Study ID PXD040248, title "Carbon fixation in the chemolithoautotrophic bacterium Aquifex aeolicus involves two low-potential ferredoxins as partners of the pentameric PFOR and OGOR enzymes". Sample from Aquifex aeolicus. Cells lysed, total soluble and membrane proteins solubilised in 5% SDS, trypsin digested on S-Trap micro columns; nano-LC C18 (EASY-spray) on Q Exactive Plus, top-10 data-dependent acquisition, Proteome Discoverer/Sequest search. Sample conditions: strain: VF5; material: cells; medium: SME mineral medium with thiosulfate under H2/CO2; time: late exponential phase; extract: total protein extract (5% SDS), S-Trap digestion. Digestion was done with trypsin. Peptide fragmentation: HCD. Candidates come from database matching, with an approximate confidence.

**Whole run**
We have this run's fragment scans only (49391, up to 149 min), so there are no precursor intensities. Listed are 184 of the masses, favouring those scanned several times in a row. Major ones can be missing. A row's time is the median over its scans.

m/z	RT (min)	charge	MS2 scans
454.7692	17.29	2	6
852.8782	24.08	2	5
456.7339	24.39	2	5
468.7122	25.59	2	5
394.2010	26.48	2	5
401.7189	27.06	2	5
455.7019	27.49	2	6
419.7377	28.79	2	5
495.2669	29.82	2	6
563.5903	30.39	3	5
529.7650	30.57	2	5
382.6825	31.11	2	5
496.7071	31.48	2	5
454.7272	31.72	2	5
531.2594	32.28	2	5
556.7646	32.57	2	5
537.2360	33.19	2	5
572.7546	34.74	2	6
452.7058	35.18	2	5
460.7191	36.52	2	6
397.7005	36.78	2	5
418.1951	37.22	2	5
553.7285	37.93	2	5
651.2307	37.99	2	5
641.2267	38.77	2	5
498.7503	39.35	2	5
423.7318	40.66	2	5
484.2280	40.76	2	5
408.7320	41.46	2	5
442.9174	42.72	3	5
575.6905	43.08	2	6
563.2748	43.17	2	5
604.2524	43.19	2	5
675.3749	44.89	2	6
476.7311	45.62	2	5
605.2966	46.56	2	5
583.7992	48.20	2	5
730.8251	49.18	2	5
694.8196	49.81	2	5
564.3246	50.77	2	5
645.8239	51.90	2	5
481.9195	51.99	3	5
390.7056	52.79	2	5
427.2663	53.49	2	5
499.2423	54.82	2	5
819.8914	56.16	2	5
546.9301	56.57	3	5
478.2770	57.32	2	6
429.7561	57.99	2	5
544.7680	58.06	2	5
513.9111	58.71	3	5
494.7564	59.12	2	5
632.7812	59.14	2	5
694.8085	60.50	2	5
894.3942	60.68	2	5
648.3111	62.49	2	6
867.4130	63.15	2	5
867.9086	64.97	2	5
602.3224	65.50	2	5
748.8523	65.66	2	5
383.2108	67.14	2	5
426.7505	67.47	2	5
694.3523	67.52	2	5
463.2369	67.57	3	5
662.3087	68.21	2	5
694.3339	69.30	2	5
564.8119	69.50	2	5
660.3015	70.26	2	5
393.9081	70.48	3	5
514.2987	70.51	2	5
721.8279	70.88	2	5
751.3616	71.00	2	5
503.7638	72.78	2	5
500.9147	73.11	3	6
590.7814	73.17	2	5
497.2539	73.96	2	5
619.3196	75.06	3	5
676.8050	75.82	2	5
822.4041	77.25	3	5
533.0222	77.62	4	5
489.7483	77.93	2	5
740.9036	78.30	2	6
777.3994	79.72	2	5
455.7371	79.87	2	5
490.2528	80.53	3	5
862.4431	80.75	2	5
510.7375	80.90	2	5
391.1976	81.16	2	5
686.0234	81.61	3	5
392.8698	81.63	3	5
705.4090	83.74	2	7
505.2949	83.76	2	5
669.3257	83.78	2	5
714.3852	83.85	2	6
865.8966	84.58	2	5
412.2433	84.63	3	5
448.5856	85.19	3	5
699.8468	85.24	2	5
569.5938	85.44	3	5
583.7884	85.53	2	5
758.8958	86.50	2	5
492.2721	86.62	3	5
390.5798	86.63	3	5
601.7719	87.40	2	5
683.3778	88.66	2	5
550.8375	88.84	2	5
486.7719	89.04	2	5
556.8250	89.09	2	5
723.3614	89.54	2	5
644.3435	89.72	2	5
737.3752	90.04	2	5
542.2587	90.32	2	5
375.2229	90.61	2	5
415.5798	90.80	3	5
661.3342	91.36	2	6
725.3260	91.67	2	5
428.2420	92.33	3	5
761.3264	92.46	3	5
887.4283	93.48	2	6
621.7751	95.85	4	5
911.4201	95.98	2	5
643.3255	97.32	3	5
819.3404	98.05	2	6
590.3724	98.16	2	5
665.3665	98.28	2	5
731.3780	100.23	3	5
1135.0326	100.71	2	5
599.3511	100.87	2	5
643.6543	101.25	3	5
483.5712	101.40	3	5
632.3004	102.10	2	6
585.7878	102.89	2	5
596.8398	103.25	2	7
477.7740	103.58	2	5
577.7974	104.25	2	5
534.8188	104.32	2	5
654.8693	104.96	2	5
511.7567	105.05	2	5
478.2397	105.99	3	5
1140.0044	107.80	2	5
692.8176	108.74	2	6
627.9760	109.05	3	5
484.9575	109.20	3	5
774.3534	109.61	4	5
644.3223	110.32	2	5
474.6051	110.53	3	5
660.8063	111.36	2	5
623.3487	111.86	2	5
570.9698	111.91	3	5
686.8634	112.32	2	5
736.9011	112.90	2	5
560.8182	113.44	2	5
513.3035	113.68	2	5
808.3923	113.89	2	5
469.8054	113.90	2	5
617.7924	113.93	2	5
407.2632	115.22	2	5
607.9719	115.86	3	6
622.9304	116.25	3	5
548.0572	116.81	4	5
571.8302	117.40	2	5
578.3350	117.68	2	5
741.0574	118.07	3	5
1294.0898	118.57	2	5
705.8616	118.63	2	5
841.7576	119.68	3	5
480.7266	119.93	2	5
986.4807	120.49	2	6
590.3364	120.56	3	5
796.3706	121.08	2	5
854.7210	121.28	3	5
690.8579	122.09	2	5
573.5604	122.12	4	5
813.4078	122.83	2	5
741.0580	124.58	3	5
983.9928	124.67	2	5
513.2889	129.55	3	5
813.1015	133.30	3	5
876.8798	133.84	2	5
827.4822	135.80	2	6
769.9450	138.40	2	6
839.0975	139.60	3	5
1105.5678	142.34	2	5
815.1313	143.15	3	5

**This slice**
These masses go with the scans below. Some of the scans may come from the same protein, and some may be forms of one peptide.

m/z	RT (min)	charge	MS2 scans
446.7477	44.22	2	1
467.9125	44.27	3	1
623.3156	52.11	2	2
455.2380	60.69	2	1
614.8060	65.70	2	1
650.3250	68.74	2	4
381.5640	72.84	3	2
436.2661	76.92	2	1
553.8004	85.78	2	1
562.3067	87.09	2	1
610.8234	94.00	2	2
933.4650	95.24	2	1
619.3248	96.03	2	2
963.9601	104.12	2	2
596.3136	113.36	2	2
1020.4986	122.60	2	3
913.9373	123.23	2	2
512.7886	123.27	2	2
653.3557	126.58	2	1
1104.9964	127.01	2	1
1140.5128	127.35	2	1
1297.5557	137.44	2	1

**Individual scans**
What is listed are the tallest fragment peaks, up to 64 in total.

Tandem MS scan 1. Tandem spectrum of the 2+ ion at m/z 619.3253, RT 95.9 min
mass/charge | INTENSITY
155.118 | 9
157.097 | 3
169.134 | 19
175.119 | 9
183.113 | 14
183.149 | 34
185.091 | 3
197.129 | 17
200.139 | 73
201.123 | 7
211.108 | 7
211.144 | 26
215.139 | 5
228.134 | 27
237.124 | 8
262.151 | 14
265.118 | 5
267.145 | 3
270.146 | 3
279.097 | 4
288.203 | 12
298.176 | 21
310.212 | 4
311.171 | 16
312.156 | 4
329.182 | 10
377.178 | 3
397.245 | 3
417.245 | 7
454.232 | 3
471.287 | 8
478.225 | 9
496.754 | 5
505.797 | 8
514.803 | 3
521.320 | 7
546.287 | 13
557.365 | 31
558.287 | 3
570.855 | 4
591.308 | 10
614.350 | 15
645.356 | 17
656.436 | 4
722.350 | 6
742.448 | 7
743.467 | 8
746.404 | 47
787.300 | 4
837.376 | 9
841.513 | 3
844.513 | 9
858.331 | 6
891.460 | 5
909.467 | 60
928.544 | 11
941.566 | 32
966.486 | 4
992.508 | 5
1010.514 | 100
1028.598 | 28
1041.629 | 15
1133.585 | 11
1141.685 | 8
Hits:
- NLTYTVEELR, 0.99
Source protein: Leucine--tRNA ligase subunit beta (leuS', O67646)
Fragment ions: y1 = 175.119 | int TV-H2O = 183.113 | int LT-H2O = 197.129 | a2 = 200.139 | int TV = 201.123 | b2-NH3 = 211.108 | int LT = 215.139 | b2 = 228.134 | int TY-CO = 237.124 | int TY = 265.118 | y2 = 288.203 | b3-H2O = 311.171 | b3-NH3 = 312.156 | b3 = 329.182 | y3 = 417.245 | y8-H2O 2+ = 496.754 | y4 = 546.287 | y5 = 645.356 | y6 = 746.404 | y7-H2O = 891.460 | y7 = 909.467 | y8-H2O = 992.508 | y8 = 1010.514

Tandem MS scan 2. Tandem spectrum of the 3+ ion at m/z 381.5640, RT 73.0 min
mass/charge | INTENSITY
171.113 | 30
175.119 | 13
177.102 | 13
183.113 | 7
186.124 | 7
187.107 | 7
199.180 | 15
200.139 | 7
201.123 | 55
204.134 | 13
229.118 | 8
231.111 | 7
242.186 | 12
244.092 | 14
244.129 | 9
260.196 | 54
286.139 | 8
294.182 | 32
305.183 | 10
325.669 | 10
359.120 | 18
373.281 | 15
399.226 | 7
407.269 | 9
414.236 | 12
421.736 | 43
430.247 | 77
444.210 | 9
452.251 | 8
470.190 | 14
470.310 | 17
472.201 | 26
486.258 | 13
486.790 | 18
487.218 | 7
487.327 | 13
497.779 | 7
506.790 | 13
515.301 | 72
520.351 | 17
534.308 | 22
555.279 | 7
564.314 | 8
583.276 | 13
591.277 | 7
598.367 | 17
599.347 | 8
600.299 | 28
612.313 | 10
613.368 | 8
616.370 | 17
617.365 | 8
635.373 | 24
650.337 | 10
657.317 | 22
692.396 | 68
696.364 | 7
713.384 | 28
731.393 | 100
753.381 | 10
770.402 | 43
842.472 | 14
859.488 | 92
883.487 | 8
Hits:
- LGIKDENLIK, 0.99
Source protein: Leucine--tRNA ligase subunit beta (leuS', O67646)
Fragment ions: b2 = 171.113 | y2-H2O = 242.186 | int EN = 244.092 | int KD = 244.129 | y2 = 260.196 | int DEN = 359.120 | y3 = 373.281 | int GIKD = 414.236 | y7-NH3 2+ = 421.736 | y7 2+ = 430.247 | int DENL = 472.201 | int IKDE = 486.258 | y8 2+ = 486.790 | y4 = 487.327 | y9-NH3 2+ = 506.790 | y9 2+ = 515.301 | y5 = 616.370 | y6-H2O = 713.384 | y6 = 731.393 | b7-NH3 = 753.381 | b7 = 770.402 | y7 = 859.488 | b8 = 883.487

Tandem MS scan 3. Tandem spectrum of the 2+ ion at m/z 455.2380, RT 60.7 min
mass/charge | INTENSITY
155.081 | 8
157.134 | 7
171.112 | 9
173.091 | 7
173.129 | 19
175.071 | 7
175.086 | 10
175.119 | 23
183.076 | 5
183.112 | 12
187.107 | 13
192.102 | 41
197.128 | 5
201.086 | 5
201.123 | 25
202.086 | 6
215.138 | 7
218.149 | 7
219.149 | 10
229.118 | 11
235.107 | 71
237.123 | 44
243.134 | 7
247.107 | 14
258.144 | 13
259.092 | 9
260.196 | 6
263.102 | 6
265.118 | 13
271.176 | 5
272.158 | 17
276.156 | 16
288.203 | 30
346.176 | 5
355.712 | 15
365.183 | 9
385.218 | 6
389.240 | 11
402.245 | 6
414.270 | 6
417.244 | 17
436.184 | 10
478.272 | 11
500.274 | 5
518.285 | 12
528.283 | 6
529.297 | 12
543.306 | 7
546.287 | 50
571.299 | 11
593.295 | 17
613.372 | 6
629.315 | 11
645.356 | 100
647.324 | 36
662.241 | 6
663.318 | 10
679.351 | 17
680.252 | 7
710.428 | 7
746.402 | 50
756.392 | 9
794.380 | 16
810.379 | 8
Compared with scan 1, this peptide measures about 328.17 Da lighter. Shared peaks include that scan's y1, y2, y3, y4, y5 and y6.
Hits:
- YTVEELR, 0.99
Source protein: Leucine--tRNA ligase subunit beta (leuS', O67646)
Fragment ions: y1 = 175.119 | a2 = 237.123 | b2-H2O = 247.107 | b2 = 265.118 | y2-NH3 = 271.176 | y2 = 288.203 | b3-H2O = 346.176 | y3 = 417.244 | y4-H2O = 528.283 | y4 = 546.287 | y5 = 645.356 | y6 = 746.402

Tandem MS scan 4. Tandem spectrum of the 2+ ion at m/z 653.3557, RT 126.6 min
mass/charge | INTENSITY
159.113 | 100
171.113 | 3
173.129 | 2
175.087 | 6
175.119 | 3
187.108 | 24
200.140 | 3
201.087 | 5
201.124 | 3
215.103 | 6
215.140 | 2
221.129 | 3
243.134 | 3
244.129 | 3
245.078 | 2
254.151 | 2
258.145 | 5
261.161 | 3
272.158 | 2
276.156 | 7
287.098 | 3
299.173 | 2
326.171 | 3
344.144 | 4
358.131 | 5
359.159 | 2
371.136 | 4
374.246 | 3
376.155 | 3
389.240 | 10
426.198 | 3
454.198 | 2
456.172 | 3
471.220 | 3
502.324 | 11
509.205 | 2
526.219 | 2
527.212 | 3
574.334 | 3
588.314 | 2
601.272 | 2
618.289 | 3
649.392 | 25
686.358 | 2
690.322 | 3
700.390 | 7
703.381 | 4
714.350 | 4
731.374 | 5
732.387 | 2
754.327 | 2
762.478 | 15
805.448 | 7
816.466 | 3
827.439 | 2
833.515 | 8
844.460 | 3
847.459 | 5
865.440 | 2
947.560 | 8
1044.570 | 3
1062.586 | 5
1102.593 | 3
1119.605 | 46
Hits:
- SVGDNAIFLLEK, 0.99
Source protein: Leucine--tRNA ligase subunit beta (leuS', O67646)
Fragment ions: a2 = 159.113 | b2 = 187.108 | int LE-CO = 215.140 | int LE = 243.134 | b3 = 244.129 | y2-H2O = 258.145 | int IF = 261.161 | y2 = 276.156 | int GDN = 287.098 | int NAI = 299.173 | b4 = 359.159 | int IFL = 374.246 | y3 = 389.240 | b5-NH3 = 456.172 | y4 = 502.324 | b6-NH3 = 527.212 | y5 = 649.392 | y6 = 762.478 | y7 = 833.515 | y8 = 947.560 | y9-H2O = 1044.570 | y9 = 1062.586 | y10 = 1119.605

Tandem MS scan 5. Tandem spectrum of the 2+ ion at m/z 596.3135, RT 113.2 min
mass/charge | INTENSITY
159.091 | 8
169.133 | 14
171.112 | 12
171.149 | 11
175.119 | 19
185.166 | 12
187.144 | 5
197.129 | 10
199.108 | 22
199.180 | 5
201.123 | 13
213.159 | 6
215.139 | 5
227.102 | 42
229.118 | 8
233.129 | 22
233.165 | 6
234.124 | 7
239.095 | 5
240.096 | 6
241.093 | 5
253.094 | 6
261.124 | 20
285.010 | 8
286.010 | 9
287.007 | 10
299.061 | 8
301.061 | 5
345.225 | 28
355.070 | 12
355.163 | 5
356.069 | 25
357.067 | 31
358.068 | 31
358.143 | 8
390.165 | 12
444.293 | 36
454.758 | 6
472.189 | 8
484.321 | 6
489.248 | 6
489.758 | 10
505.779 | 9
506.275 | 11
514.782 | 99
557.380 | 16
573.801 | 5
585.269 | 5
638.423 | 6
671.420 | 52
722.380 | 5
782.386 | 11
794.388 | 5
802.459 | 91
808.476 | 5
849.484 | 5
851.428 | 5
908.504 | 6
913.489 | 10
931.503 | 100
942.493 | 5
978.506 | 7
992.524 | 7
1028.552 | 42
Hits:
- YPEMNIVGLR, 0.99
Source protein: ADP-L-glycero-D-manno-heptose-6-epimerase (rfaD, O66675)
Fragment ions: int GL = 171.112 | y1 = 175.119 | int IV-CO = 185.166 | int PE-CO = 199.108 | int IV = 213.159 | int PE = 227.102 | a2 = 233.129 | b2 = 261.124 | y3 = 345.225 | int PEM = 358.143 | b3 = 390.165 | y4 = 444.293 | int PEMN = 472.189 | y9-H2O 2+ = 505.779 | y9 2+ = 514.782 | y5 = 557.380 | int PEMNI = 585.269 | y6 = 671.420 | y7 = 802.459 | y8-H2O = 913.489 | y8 = 931.503 | y9 = 1028.552

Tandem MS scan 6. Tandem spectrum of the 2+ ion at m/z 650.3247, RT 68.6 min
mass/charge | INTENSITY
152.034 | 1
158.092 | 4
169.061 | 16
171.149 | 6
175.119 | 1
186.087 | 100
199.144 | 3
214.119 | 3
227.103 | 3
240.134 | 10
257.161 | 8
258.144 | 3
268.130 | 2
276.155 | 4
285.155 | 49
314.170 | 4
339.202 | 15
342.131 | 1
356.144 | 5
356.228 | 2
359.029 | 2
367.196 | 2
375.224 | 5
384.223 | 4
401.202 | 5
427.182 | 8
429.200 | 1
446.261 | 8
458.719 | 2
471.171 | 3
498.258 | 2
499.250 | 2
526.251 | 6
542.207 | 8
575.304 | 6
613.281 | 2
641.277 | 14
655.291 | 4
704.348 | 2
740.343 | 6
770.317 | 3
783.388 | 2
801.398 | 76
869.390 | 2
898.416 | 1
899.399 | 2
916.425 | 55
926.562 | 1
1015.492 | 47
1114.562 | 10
Hits:
- ANVVDPEEAVEK, 0.99
Source protein: Leucine--tRNA ligase subunit beta (leuS', O67646)
Fragment ions: a2 = 158.092 | b2-NH3 = 169.061 | int VV-CO = 171.149 | b2 = 186.087 | int VV = 199.144 | int NV = 214.119 | int PE = 227.103 | a3 = 257.161 | y2-H2O = 258.144 | b3-NH3 = 268.130 | y2 = 276.155 | b3 = 285.155 | int VVD = 314.170 | int DPE = 342.131 | int PEE = 356.144 | a4 = 356.228 | b4-NH3 = 367.196 | y3 = 375.224 | b4 = 384.223 | y7 2+ = 401.202 | int PEEA = 427.182 | int EEAV = 429.200 | y4 = 446.261 | y8 2+ = 458.719 | int DPEE = 471.171 | b5 = 499.250 | int PEEAV = 526.251 | y5 = 575.304 | int PEEAVE = 655.291 | y6 = 704.348 | y7-H2O = 783.388 | y7 = 801.398 | y8-H2O = 898.416 | y8-NH3 = 899.399 | y8 = 916.425 | y9 = 1015.492 | y10 = 1114.562

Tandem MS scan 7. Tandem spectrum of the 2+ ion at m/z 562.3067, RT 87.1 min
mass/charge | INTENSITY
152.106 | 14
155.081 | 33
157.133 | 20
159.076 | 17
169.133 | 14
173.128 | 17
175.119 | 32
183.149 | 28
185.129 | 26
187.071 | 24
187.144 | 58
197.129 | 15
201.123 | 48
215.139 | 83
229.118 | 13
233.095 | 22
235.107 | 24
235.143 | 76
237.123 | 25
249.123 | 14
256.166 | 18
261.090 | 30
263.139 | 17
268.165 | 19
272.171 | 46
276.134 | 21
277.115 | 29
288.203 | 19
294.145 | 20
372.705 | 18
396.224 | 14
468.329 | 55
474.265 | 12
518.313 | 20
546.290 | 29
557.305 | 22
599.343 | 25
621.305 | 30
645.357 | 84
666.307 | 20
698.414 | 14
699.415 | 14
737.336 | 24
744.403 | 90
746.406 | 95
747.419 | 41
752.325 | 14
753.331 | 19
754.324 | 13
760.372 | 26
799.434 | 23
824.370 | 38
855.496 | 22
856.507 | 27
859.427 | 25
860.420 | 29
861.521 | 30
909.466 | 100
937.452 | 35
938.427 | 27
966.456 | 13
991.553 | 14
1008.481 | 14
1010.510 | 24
Compared with scan 1, the neutral mass is about 114.04 Da lighter. Recurring here: scan 1's y1, y2, y4, y5, y6, y7 and y8. Moved by the same mass: scan 1's b3 to 215.139 (b2 here).
Hits:
- LTYTVEELR, 0.90
Source protein: Leucine--tRNA ligase subunit beta (leuS', O67646)
Fragment ions: y1 = 175.119 | a2 = 187.144 | b2-H2O = 197.129 | b2 = 215.139 | y2 = 288.203 | y4 = 546.290 | y5 = 645.357 | y6 = 746.406 | y7 = 909.466 | y8 = 1010.510

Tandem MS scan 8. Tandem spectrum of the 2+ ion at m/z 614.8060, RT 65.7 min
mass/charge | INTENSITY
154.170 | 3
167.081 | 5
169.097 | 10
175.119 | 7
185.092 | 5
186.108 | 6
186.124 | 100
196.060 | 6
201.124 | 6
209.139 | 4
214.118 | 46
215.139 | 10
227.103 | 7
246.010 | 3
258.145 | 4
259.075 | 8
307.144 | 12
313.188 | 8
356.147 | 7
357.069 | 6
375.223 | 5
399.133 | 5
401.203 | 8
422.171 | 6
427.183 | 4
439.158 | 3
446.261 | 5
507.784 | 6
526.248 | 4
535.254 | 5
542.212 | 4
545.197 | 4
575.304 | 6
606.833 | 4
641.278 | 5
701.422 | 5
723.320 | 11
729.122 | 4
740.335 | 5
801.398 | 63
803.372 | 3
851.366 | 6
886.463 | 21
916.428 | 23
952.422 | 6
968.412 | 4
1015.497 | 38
Against scan 6, the neutral mass is about 71.04 Da lighter. The peaks in common include scan 6's y3, y4, y5, y7, y7 2+, y8 and y9. Moved by the same mass: scan 6's b3 to 214.118 (b2 here), b4 to 313.188 (b3 here).
Hits:
- NVVDPEEAVEK, 0.99
Source protein: Leucine--tRNA ligase subunit beta (leuS', O67646)
Fragment ions: a2 = 186.124 | b2 = 214.118 | int PE = 227.103 | y2-H2O = 258.145 | b3 = 313.188 | int PEE = 356.147 | y3 = 375.223 | y7 2+ = 401.203 | int PEEA = 427.183 | y4 = 446.261 | int PEEAV = 526.248 | y5 = 575.304 | y7 = 801.398 | y8 = 916.428 | y9 = 1015.497

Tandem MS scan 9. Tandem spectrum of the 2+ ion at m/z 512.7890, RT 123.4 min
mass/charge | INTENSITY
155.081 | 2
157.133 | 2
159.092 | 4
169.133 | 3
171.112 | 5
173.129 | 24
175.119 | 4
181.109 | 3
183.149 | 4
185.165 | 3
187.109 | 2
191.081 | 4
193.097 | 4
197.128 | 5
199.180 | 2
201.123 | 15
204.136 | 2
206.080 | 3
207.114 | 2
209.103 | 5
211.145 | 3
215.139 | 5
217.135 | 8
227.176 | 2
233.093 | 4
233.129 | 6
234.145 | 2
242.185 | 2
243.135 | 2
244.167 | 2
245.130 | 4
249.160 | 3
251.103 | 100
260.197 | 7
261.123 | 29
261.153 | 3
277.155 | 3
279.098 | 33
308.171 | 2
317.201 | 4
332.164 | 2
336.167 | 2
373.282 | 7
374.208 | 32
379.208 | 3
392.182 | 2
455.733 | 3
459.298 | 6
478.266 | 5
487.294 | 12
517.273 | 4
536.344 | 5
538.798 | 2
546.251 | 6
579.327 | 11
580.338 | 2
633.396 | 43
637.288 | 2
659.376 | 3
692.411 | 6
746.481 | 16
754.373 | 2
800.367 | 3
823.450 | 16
Hits:
- DYLPYIIK, 0.99
Source protein: ADP-L-glycero-D-manno-heptose-6-epimerase (rfaD, O66675)
Fragment ions: int LP-CO = 183.149 | int II-CO = 199.180 | int LP = 211.145 | int II = 227.176 | int PY-CO = 233.129 | y2-H2O = 242.185 | int YL-CO = 249.160 | a2 = 251.103 | y2 = 260.197 | int PY = 261.123 | int YL = 277.155 | b2 = 279.098 | y5 2+ = 317.201 | y3 = 373.282 | int YLP = 374.208 | b3 = 392.182 | int LPYI = 487.294 | y4 = 536.344 | y5 = 633.396 | y6 = 746.481

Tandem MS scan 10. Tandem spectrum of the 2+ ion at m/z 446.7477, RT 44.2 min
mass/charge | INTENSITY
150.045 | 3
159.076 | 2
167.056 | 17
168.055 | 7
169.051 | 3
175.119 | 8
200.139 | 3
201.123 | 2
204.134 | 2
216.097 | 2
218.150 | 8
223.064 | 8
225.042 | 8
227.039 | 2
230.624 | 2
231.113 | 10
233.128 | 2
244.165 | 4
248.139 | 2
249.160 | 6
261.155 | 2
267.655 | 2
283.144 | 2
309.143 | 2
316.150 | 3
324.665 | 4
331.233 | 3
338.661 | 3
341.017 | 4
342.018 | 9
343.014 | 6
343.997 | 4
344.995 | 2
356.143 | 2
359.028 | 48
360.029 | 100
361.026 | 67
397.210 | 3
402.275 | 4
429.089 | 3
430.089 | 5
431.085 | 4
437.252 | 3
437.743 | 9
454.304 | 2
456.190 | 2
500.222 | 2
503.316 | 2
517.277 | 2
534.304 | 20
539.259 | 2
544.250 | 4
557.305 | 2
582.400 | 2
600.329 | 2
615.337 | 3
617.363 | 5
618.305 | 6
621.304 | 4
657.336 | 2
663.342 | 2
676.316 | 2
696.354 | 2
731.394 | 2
Hits:
- QFNTAIAK, 0.90
Source protein: Leucine--tRNA ligase subunit beta (leuS', O67646)
Fragment ions: y2-H2O = 200.139 | y2-NH3 = 201.123 | y2 = 218.150 | a2 = 248.139 | y3 = 331.233 | y4 = 402.275 | precursor-H2O 2+ = 437.743 | y5 = 503.316 | b5-H2O = 544.250 | y6-NH3 = 600.329 | y6 = 617.363 | b6-H2O = 657.336

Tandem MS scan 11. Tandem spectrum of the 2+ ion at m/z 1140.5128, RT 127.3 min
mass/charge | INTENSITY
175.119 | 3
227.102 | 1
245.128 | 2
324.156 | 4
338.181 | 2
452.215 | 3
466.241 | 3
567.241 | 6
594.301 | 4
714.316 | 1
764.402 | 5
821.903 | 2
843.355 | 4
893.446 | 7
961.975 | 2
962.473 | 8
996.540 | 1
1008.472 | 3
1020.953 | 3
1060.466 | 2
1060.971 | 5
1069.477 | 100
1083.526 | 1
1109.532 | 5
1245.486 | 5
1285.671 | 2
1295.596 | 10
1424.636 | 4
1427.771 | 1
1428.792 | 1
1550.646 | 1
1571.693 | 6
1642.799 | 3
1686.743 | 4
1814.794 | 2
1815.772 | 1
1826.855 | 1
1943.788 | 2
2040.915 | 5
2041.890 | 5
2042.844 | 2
Hits:
- AAPPEQDFEWTDEGIQGAYR, 0.99
Source protein: Leucine--tRNA ligase subunit beta (leuS', O67646)
Fragment ions: y1 = 175.119 | int PE = 227.102 | int PPE = 324.156 | y2 = 338.181 | int PPEQ = 452.215 | y4 = 466.241 | int PPEQD = 567.241 | y5 = 594.301 | y7 = 764.402 | y8 = 893.446 | y9 = 1008.472 | y17 2+ = 1020.953 | y18-H2O 2+ = 1060.466 | y18-NH3 2+ = 1060.971 | y18 2+ = 1069.477 | y10 = 1109.532 | y11 = 1295.596 | y12 = 1424.636 | y13 = 1571.693 | b15 = 1686.743 | b16 = 1814.794 | y17 = 2040.915

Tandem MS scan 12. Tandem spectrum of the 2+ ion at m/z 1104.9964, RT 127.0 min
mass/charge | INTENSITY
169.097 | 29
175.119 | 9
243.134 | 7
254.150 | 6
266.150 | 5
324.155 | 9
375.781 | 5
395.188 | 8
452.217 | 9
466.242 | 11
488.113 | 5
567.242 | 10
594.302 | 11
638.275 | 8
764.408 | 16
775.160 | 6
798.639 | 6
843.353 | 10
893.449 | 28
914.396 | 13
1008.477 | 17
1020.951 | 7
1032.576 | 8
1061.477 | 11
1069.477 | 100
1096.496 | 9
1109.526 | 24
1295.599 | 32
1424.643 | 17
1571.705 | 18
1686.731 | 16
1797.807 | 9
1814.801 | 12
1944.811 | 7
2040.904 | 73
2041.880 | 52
Relative to scan 11, the neutral mass is about 71.03 Da lighter. Recurring here: scan 11's y9, y10, y11, y12, y13, y17, y17 2+ and y18 2+.
Hits:
- APPEQDFEWTDEGIQGAYR, 0.99
Source protein: Leucine--tRNA ligase subunit beta (leuS', O67646)
Fragment ions: b2 = 169.097 | y1 = 175.119 | b3 = 266.150 | int PPE = 324.155 | b4 = 395.188 | int PPEQ = 452.217 | y4 = 466.242 | int PPEQD = 567.242 | y5 = 594.302 | b6 = 638.275 | y7 = 764.408 | y8 = 893.449 | b8 = 914.396 | y9 = 1008.477 | y17 2+ = 1020.951 | y18 2+ = 1069.477 | precursor-NH3 2+ = 1096.496 | y10 = 1109.526 | y11 = 1295.599 | y12 = 1424.643 | y13 = 1571.705 | y14 = 1686.731 | y15 = 1814.801 | y17 = 2040.904

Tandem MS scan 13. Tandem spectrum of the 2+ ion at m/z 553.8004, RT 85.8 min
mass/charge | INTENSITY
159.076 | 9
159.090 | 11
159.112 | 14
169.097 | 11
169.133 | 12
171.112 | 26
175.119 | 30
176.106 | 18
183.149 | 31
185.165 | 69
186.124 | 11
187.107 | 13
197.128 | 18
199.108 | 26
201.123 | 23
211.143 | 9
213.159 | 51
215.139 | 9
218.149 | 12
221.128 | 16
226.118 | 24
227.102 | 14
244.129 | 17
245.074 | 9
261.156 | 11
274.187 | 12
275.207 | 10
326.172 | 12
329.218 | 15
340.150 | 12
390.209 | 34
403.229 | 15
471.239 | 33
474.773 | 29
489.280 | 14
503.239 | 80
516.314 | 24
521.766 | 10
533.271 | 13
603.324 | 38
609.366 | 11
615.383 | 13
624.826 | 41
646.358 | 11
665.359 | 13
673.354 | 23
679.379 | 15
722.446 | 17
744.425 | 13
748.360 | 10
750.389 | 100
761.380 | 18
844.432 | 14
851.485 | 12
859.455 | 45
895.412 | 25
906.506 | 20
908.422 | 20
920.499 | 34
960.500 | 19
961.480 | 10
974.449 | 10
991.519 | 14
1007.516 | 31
Hits:
- VSGIFNVGTGR, 0.99
Source protein: ADP-L-glycero-D-manno-heptose-6-epimerase (rfaD, O66675)
Fragment ions: a2 = 159.112 | b2-H2O = 169.097 | y1 = 175.119 | b2 = 187.107 | b3-H2O = 226.118 | b3 = 244.129 | y4 = 390.209 | y5 = 489.280 | y6 = 603.324 | y7 = 750.389 | y9 = 920.499 | y10 = 1007.516

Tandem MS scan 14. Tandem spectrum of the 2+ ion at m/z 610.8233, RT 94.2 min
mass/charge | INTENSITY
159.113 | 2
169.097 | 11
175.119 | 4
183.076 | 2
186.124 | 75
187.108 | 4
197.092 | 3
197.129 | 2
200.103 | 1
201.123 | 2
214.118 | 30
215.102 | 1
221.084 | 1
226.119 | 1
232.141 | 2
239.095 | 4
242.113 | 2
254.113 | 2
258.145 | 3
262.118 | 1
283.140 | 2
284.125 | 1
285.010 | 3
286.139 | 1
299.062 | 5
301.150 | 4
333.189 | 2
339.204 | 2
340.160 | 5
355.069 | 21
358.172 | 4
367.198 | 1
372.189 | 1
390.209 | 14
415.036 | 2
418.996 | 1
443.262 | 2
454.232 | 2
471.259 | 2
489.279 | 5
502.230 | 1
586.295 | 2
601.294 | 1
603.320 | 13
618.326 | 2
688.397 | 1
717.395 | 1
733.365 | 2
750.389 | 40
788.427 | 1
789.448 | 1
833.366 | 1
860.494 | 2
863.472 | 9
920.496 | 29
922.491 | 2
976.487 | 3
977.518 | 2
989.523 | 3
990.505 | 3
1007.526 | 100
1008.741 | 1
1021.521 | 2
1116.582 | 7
Against scan 13, this peptide measures about 114.05 Da heavier. The peaks in common include scan 13's y1, y4, y5, y6, y7, y9 and y10. Moved by the same mass: that scan's b2 to 301.150 (b3 here), b3 to 358.172 (b4 here).
Hits:
- NVSGIFNVGTGR, 0.99
Source protein: ADP-L-glycero-D-manno-heptose-6-epimerase (rfaD, O66675)
Fragment ions: int VS-CO = 159.113 | int VS-H2O = 169.097 | y1 = 175.119 | a2 = 186.124 | int VS = 187.108 | b2-NH3 = 197.092 | b2 = 214.118 | y2 = 232.141 | int SGI = 258.145 | int FN = 262.118 | b3-H2O = 283.140 | b3-NH3 = 284.125 | b3 = 301.150 | y3 = 333.189 | b4-H2O = 340.160 | b4 = 358.172 | int NVGT = 372.189 | y4 = 390.209 | a5 = 443.262 | b5-NH3 = 454.232 | b5 = 471.259 | y5 = 489.279 | y6-NH3 = 586.295 | b6-NH3 = 601.294 | y6 = 603.320 | b6 = 618.326 | y7-NH3 = 733.365 | y7 = 750.389 | y8 = 863.472 | y9 = 920.496 | y10-NH3 = 990.505 | y10 = 1007.526

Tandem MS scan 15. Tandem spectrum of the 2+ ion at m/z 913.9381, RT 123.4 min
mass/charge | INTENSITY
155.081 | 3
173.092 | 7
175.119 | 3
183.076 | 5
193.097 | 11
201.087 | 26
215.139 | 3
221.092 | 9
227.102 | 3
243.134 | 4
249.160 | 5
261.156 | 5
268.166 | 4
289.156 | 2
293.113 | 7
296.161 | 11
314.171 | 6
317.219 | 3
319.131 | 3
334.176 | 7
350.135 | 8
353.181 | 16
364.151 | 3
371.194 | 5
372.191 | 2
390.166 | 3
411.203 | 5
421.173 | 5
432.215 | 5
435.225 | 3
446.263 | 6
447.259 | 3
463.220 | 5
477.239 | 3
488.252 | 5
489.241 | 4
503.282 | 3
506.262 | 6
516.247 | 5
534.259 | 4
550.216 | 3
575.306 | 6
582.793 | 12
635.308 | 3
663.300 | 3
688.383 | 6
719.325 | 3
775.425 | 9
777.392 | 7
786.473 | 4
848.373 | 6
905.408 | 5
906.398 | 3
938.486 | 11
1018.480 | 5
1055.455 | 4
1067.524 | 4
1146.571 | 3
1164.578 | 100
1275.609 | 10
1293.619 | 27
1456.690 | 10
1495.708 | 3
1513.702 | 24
Hits:
- EALGYEPEYSLEEGIK, 0.99
Source protein: ADP-L-glycero-D-manno-heptose-6-epimerase (rfaD, O66675)
Fragment ions: a2 = 173.092 | b2-H2O = 183.076 | int GY-CO = 193.097 | b2 = 201.087 | int LE-CO = 215.139 | int GY = 221.092 | int EP = 227.102 | int LE = 243.134 | int YE = 293.113 | b3-H2O = 296.161 | b3 = 314.171 | y3 = 317.219 | int LGY = 334.176 | int GYE = 350.135 | b4-H2O = 353.181 | b4 = 371.194 | int YEP = 390.166 | y4 = 446.263 | int LGYE = 463.220 | a5 = 506.262 | b5-H2O = 516.247 | b5 = 534.259 | y5 = 575.306 | y10 2+ = 582.793 | a6 = 635.308 | b6 = 663.300 | y6 = 688.383 | int PEYSLE = 719.325 | y7 = 775.425 | y8 = 938.486 | y9 = 1067.524 | y10-H2O = 1146.571 | y10 = 1164.578 | y11-H2O = 1275.609 | y11 = 1293.619 | y12 = 1456.690 | y13-H2O = 1495.708 | y13 = 1513.702

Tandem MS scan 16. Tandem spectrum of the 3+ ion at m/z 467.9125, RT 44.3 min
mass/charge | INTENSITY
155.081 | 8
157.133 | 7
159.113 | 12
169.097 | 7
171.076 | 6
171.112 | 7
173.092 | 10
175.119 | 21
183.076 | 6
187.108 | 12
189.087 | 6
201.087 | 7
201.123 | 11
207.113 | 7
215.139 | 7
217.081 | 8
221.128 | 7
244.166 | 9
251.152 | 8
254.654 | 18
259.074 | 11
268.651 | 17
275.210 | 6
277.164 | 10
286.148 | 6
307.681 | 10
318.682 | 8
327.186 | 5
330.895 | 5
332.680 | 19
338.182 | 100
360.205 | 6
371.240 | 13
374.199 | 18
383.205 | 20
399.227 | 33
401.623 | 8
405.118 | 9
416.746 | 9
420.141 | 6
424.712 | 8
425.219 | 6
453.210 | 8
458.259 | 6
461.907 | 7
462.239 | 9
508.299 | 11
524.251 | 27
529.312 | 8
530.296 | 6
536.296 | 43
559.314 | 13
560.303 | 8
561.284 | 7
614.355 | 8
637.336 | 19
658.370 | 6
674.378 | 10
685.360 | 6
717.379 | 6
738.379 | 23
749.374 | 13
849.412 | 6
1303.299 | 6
Hits:
- REIHQTIADYR, 0.99
Source protein: Leucine--tRNA ligase subunit beta (leuS', O67646)
Fragment ions: y1 = 175.119 | int TI = 215.139 | int IH = 251.152 | b4 2+ = 268.651 | b2 = 286.148 | b5 2+ = 332.680 | y2 = 338.182 | a3 = 371.240 | b6-H2O 2+ = 374.199 | b6 2+ = 383.205 | y7-H2O 2+ = 424.712 | y3 = 453.210 | precursor-H2O 3+ = 461.907 | precursor-NH3 3+ = 462.239 | a4 = 508.299 | y4 = 524.251 | b4 = 536.296 | y5 = 637.336 | y6 = 738.379 | y7-NH3 = 849.412

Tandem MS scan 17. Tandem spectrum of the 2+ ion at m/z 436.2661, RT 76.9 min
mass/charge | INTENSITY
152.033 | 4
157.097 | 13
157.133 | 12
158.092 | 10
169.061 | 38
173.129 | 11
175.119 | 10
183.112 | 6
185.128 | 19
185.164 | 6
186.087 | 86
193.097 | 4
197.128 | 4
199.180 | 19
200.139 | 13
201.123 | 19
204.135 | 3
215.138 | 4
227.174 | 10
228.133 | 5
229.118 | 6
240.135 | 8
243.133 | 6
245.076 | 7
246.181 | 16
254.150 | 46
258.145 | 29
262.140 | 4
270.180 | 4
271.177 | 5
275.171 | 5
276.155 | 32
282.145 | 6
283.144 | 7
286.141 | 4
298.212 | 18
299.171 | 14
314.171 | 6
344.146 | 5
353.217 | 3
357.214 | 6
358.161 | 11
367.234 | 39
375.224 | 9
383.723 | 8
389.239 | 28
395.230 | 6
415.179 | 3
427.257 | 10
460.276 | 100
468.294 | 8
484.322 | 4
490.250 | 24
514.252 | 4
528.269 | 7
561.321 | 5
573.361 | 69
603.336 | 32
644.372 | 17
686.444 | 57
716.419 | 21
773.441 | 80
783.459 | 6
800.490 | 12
Hits:
- ANLLALEK, 0.99
Source protein: ADP-L-glycero-D-manno-heptose-6-epimerase (rfaD, O66675)
Fragment ions: int LA-CO = 157.133 | a2 = 158.092 | b2-NH3 = 169.061 | int LA = 185.128 | b2 = 186.087 | int LL-CO = 199.180 | int NL-CO = 200.139 | int LE-CO = 215.138 | int LL = 227.174 | int NL = 228.133 | int LE = 243.133 | y2-H2O = 258.145 | a3 = 271.177 | y2 = 276.155 | b3-NH3 = 282.145 | int LLA = 298.212 | b3 = 299.171 | int ALE = 314.171 | y3 = 389.239 | b4-NH3 = 395.230 | precursor-H2O 2+ = 427.257 | y4 = 460.276 | y5 = 573.361 | y6 = 686.444 | y7-NH3 = 783.459 | y7 = 800.490
Likely co-fragmented peptide: VGLIDEVK/2 at m/z 436.76, with b2 = 157.097 | y2 = 246.181 | b3 = 270.180 | y3 = 375.224 | y4 = 490.250 | y5 = 603.336 | y6 = 716.419 | y7 = 773.441

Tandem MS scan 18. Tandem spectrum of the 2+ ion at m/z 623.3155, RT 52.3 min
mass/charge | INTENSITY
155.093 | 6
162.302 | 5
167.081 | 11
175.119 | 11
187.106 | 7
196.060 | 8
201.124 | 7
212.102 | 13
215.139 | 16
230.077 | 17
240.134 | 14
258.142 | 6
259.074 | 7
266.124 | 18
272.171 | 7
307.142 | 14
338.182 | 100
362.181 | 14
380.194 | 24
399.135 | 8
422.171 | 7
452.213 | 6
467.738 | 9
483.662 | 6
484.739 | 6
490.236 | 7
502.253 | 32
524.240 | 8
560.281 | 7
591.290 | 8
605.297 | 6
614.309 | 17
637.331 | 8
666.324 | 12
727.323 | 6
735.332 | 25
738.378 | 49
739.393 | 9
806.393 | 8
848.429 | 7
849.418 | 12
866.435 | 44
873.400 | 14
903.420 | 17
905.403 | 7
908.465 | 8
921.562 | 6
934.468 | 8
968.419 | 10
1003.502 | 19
Relative to scan 16, this peptide measures about 156.10 Da lighter. Recurring here: that scan's y1, y2, y4, y5 and y6. Shifted by that mass: scan 16's b4 to 380.194 (b3 here).
Hits:
- EIHQTIADYR, 0.99
Source protein: Leucine--tRNA ligase subunit beta (leuS', O67646)
Fragment ions: y1 = 175.119 | a2 = 215.139 | int HQ = 266.124 | y2 = 338.182 | b3-H2O = 362.181 | b3 = 380.194 | b4-H2O = 490.236 | y8 2+ = 502.253 | y4 = 524.240 | b5-H2O = 591.290 | precursor-H2O 2+ = 614.309 | y5 = 637.331 | y6 = 738.378 | y7-H2O = 848.429 | y7-NH3 = 849.418 | y7 = 866.435 | y8 = 1003.502

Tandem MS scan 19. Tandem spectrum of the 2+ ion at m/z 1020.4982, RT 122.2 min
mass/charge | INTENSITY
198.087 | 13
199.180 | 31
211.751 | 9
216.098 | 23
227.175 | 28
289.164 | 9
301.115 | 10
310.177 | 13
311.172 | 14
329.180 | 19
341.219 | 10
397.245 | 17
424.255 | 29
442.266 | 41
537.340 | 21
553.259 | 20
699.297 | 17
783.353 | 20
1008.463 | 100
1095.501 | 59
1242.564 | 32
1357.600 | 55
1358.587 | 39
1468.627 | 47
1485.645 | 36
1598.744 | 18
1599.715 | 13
Hits:
- LLNTLQDFSPQTEQDYK, 0.99
Source protein: Leucine--tRNA ligase subunit beta (leuS', O67646)
Fragment ions: int NT-H2O = 198.087 | a2 = 199.180 | int NT = 216.098 | b2 = 227.175 | y2 = 310.177 | int LNT-H2O = 311.172 | int LNT = 329.180 | b3 = 341.219 | b4-H2O = 424.255 | b4 = 442.266 | b5-H2O = 537.340 | y4 = 553.259 | int PQTEQD = 699.297 | y6 = 783.353 | y8 = 1008.463 | y9 = 1095.501 | y10 = 1242.564 | y11 = 1357.600 | y12-NH3 = 1468.627 | y12 = 1485.645 | y13 = 1598.744

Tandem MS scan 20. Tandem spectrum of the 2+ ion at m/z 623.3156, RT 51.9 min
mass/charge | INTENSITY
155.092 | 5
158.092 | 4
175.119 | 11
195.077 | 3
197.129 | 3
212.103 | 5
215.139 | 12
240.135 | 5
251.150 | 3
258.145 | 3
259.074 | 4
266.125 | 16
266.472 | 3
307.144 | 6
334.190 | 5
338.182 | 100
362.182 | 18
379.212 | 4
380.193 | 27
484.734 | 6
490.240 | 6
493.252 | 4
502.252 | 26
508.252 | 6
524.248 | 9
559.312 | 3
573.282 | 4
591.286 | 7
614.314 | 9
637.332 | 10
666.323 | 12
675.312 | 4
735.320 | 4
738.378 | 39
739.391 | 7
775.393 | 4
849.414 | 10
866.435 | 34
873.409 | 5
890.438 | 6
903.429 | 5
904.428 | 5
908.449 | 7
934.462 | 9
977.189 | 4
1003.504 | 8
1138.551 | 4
Same precursor as scan 18 and at about the same time. Recurring here: that scan's y1, y2, y4, y5, y6, y7, y8 and y8 2+.
Hits:
- EIHQTIADYR, 0.99
Source protein: Leucine--tRNA ligase subunit beta (leuS', O67646)
Fragment ions: y1-NH3 = 158.092 | y1 = 175.119 | a2 = 215.139 | int IH = 251.150 | int HQ = 266.125 | y2 = 338.182 | b3-H2O = 362.182 | int IHQ = 379.212 | b3 = 380.193 | b4-H2O = 490.240 | y8-H2O 2+ = 493.252 | y8 2+ = 502.252 | b4 = 508.252 | y4 = 524.248 | b5-H2O = 591.286 | precursor-H2O 2+ = 614.314 | y5 = 637.332 | y6 = 738.378 | y7-NH3 = 849.414 | y7 = 866.435 | b8-H2O = 890.438 | b8 = 908.449 | y8 = 1003.504

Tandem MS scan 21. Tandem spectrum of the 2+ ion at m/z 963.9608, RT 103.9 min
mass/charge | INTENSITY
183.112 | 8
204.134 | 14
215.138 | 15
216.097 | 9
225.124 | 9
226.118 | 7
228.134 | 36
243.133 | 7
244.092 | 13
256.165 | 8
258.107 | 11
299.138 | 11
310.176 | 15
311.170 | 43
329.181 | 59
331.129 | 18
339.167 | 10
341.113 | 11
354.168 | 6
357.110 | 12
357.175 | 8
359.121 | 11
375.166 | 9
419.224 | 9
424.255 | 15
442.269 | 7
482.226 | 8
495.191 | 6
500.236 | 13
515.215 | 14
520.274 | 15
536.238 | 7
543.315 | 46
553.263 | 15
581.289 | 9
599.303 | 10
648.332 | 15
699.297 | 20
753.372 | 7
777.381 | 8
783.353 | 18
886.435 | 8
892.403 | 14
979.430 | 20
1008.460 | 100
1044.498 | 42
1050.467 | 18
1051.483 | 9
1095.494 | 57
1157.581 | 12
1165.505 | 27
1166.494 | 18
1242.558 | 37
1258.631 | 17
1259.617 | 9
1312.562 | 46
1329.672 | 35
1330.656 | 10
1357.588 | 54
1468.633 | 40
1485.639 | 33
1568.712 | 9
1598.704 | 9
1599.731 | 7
Compared with scan 19, the neutral mass is about 113.07 Da lighter. Shared peaks include that scan's y2, y4, y6, y8, y9, y10, y11 and y12.
Hits:
- LNTLQDFSPQTEQDYK, 0.99
Source protein: Leucine--tRNA ligase subunit beta (leuS', O67646)
Fragment ions: int TL = 215.138 | int NT = 216.097 | int PQ = 226.118 | b2 = 228.134 | int QD = 244.092 | int EQ = 258.107 | y2 = 310.176 | b3-H2O = 311.170 | b3 = 329.181 | int LQD = 357.175 | b4-H2O = 424.255 | b4 = 442.269 | y4-NH3 = 536.238 | y4 = 553.263 | int PQTEQD = 699.297 | y6 = 783.353 | y8 = 1008.460 | y9 = 1095.494 | y10 = 1242.558 | y11 = 1357.588 | y12-NH3 = 1468.633 | y12 = 1485.639 | b14-H2O = 1599.731

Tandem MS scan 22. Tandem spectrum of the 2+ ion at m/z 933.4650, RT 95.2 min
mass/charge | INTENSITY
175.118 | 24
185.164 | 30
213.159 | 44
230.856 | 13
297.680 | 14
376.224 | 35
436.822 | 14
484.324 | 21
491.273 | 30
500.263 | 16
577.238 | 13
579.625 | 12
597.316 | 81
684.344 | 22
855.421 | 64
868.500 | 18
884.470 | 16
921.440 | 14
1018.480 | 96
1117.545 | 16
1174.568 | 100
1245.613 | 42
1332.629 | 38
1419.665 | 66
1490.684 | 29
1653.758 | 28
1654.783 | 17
Hits:
- VIYASSAGVYGNSPPPMR, 0.99
Source protein: ADP-L-glycero-D-manno-heptose-6-epimerase (rfaD, O66675)
Fragment ions: y1 = 175.118 | a2 = 185.164 | b2 = 213.159 | b3 = 376.224 | y4 = 500.263 | y5 = 597.316 | y6 = 684.344 | y8 = 855.421 | y9 = 1018.480 | y10 = 1117.545 | y11 = 1174.568 | y12 = 1245.613 | y13 = 1332.629 | y14 = 1419.665 | y15 = 1490.684 | y16 = 1653.758

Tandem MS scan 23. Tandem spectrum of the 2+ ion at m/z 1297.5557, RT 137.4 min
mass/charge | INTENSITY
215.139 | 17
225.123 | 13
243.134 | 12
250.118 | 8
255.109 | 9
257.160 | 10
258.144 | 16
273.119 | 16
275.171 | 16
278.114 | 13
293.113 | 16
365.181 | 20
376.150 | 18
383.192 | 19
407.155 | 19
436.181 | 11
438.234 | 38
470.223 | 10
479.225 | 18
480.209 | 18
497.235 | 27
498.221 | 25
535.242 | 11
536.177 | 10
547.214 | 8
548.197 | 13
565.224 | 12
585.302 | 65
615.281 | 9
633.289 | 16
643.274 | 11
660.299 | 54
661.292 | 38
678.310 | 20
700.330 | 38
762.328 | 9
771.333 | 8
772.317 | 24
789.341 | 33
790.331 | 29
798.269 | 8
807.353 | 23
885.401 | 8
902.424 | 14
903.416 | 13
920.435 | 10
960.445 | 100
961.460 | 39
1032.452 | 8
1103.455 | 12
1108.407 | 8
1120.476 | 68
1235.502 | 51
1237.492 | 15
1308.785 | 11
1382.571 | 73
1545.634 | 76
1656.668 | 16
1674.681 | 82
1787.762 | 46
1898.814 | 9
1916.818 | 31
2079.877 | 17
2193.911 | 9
Hits:
- ELGTNYEIEYFDC[+57.0215]PYDFYQK, 0.99
Source protein: ADP-L-glycero-D-manno-heptose-6-epimerase (rfaD, O66675)
Fragment ions: a2 = 215.139 | b2-H2O = 225.123 | b2 = 243.134 | int NY-CO = 250.118 | int GTN-H2O = 255.109 | y2-H2O = 257.160 | y2-NH3 = 258.144 | int GTN = 273.119 | y2 = 275.171 | int NY = 278.114 | int YE = 293.113 | int PYD = 376.150 | b4-H2O = 383.192 | int NYE = 407.155 | int GTNY = 436.181 | y3 = 438.234 | b5-H2O = 497.235 | b5-NH3 = 498.221 | int YEIE = 535.242 | int DC[+57.0215]PY = 536.177 | y4 = 585.302 | b6-H2O = 660.299 | b6 = 678.310 | y5 = 700.330 | b7-H2O = 789.341 | b7-NH3 = 790.331 | b7 = 807.353 | b8-H2O = 902.424 | b8-NH3 = 903.416 | b8 = 920.435 | y7 = 960.445 | b9-NH3 = 1032.452 | y8-NH3 = 1103.455 | y8 = 1120.476 | y9 = 1235.502 | y10 = 1382.571 | y11 = 1545.634 | y12-H2O = 1656.668 | y12 = 1674.681 | y13 = 1787.762 | y14 = 1916.818 | y15 = 2079.877 | y16 = 2193.911

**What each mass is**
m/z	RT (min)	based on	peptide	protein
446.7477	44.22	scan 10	QFNTAIAK	leuS'
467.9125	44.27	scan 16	REIHQTIADYR	leuS'
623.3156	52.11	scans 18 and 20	EIHQTIADYR	leuS'
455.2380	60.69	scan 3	YTVEELR	leuS'
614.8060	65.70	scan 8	NVVDPEEAVEK	leuS'
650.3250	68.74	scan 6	ANVVDPEEAVEK	leuS'
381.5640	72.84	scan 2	LGIKDENLIK	leuS'
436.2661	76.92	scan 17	ANLLALEK	rfaD
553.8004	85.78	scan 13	VSGIFNVGTGR	rfaD
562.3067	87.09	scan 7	LTYTVEELR	leuS'
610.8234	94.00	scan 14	NVSGIFNVGTGR	rfaD
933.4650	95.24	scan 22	VIYASSAGVYGNSPPPMR	rfaD
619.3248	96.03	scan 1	NLTYTVEELR	leuS'
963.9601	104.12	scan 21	LNTLQDFSPQTEQDYK	leuS'
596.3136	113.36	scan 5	YPEMNIVGLR	rfaD
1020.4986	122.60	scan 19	LLNTLQDFSPQTEQDYK	leuS'
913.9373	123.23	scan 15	EALGYEPEYSLEEGIK	rfaD
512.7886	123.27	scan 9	DYLPYIIK	rfaD
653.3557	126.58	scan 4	SVGDNAIFLLEK	leuS'
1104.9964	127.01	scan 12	APPEQDFEWTDEGIQGAYR	leuS'
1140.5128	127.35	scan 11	AAPPEQDFEWTDEGIQGAYR	leuS'
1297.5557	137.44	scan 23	ELGTNYEIEYFDC[+57.0215]PYDFYQK	rfaD

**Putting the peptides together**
- Scans 1, 2, 3, 4, 6, 7, 8, 10, 11, 12, 16, 18, 19, 20 and 21: 14 peptides of Leucine--tRNA ligase subunit beta (leuS', O67646). These scans cover residues 13-34, 51-62, 75-94, 112-121, 132-142, 150-157 and 161-177 of its 289 residues.
- Scans 5, 9, 13, 14, 15, 17, 22 and 23: 8 peptides of ADP-L-glycero-D-manno-heptose-6-epimerase (rfaD, O66675). These scans cover residues 112-129, 158-167, 220-239, 253-272 and 283-306 of its 310 residues.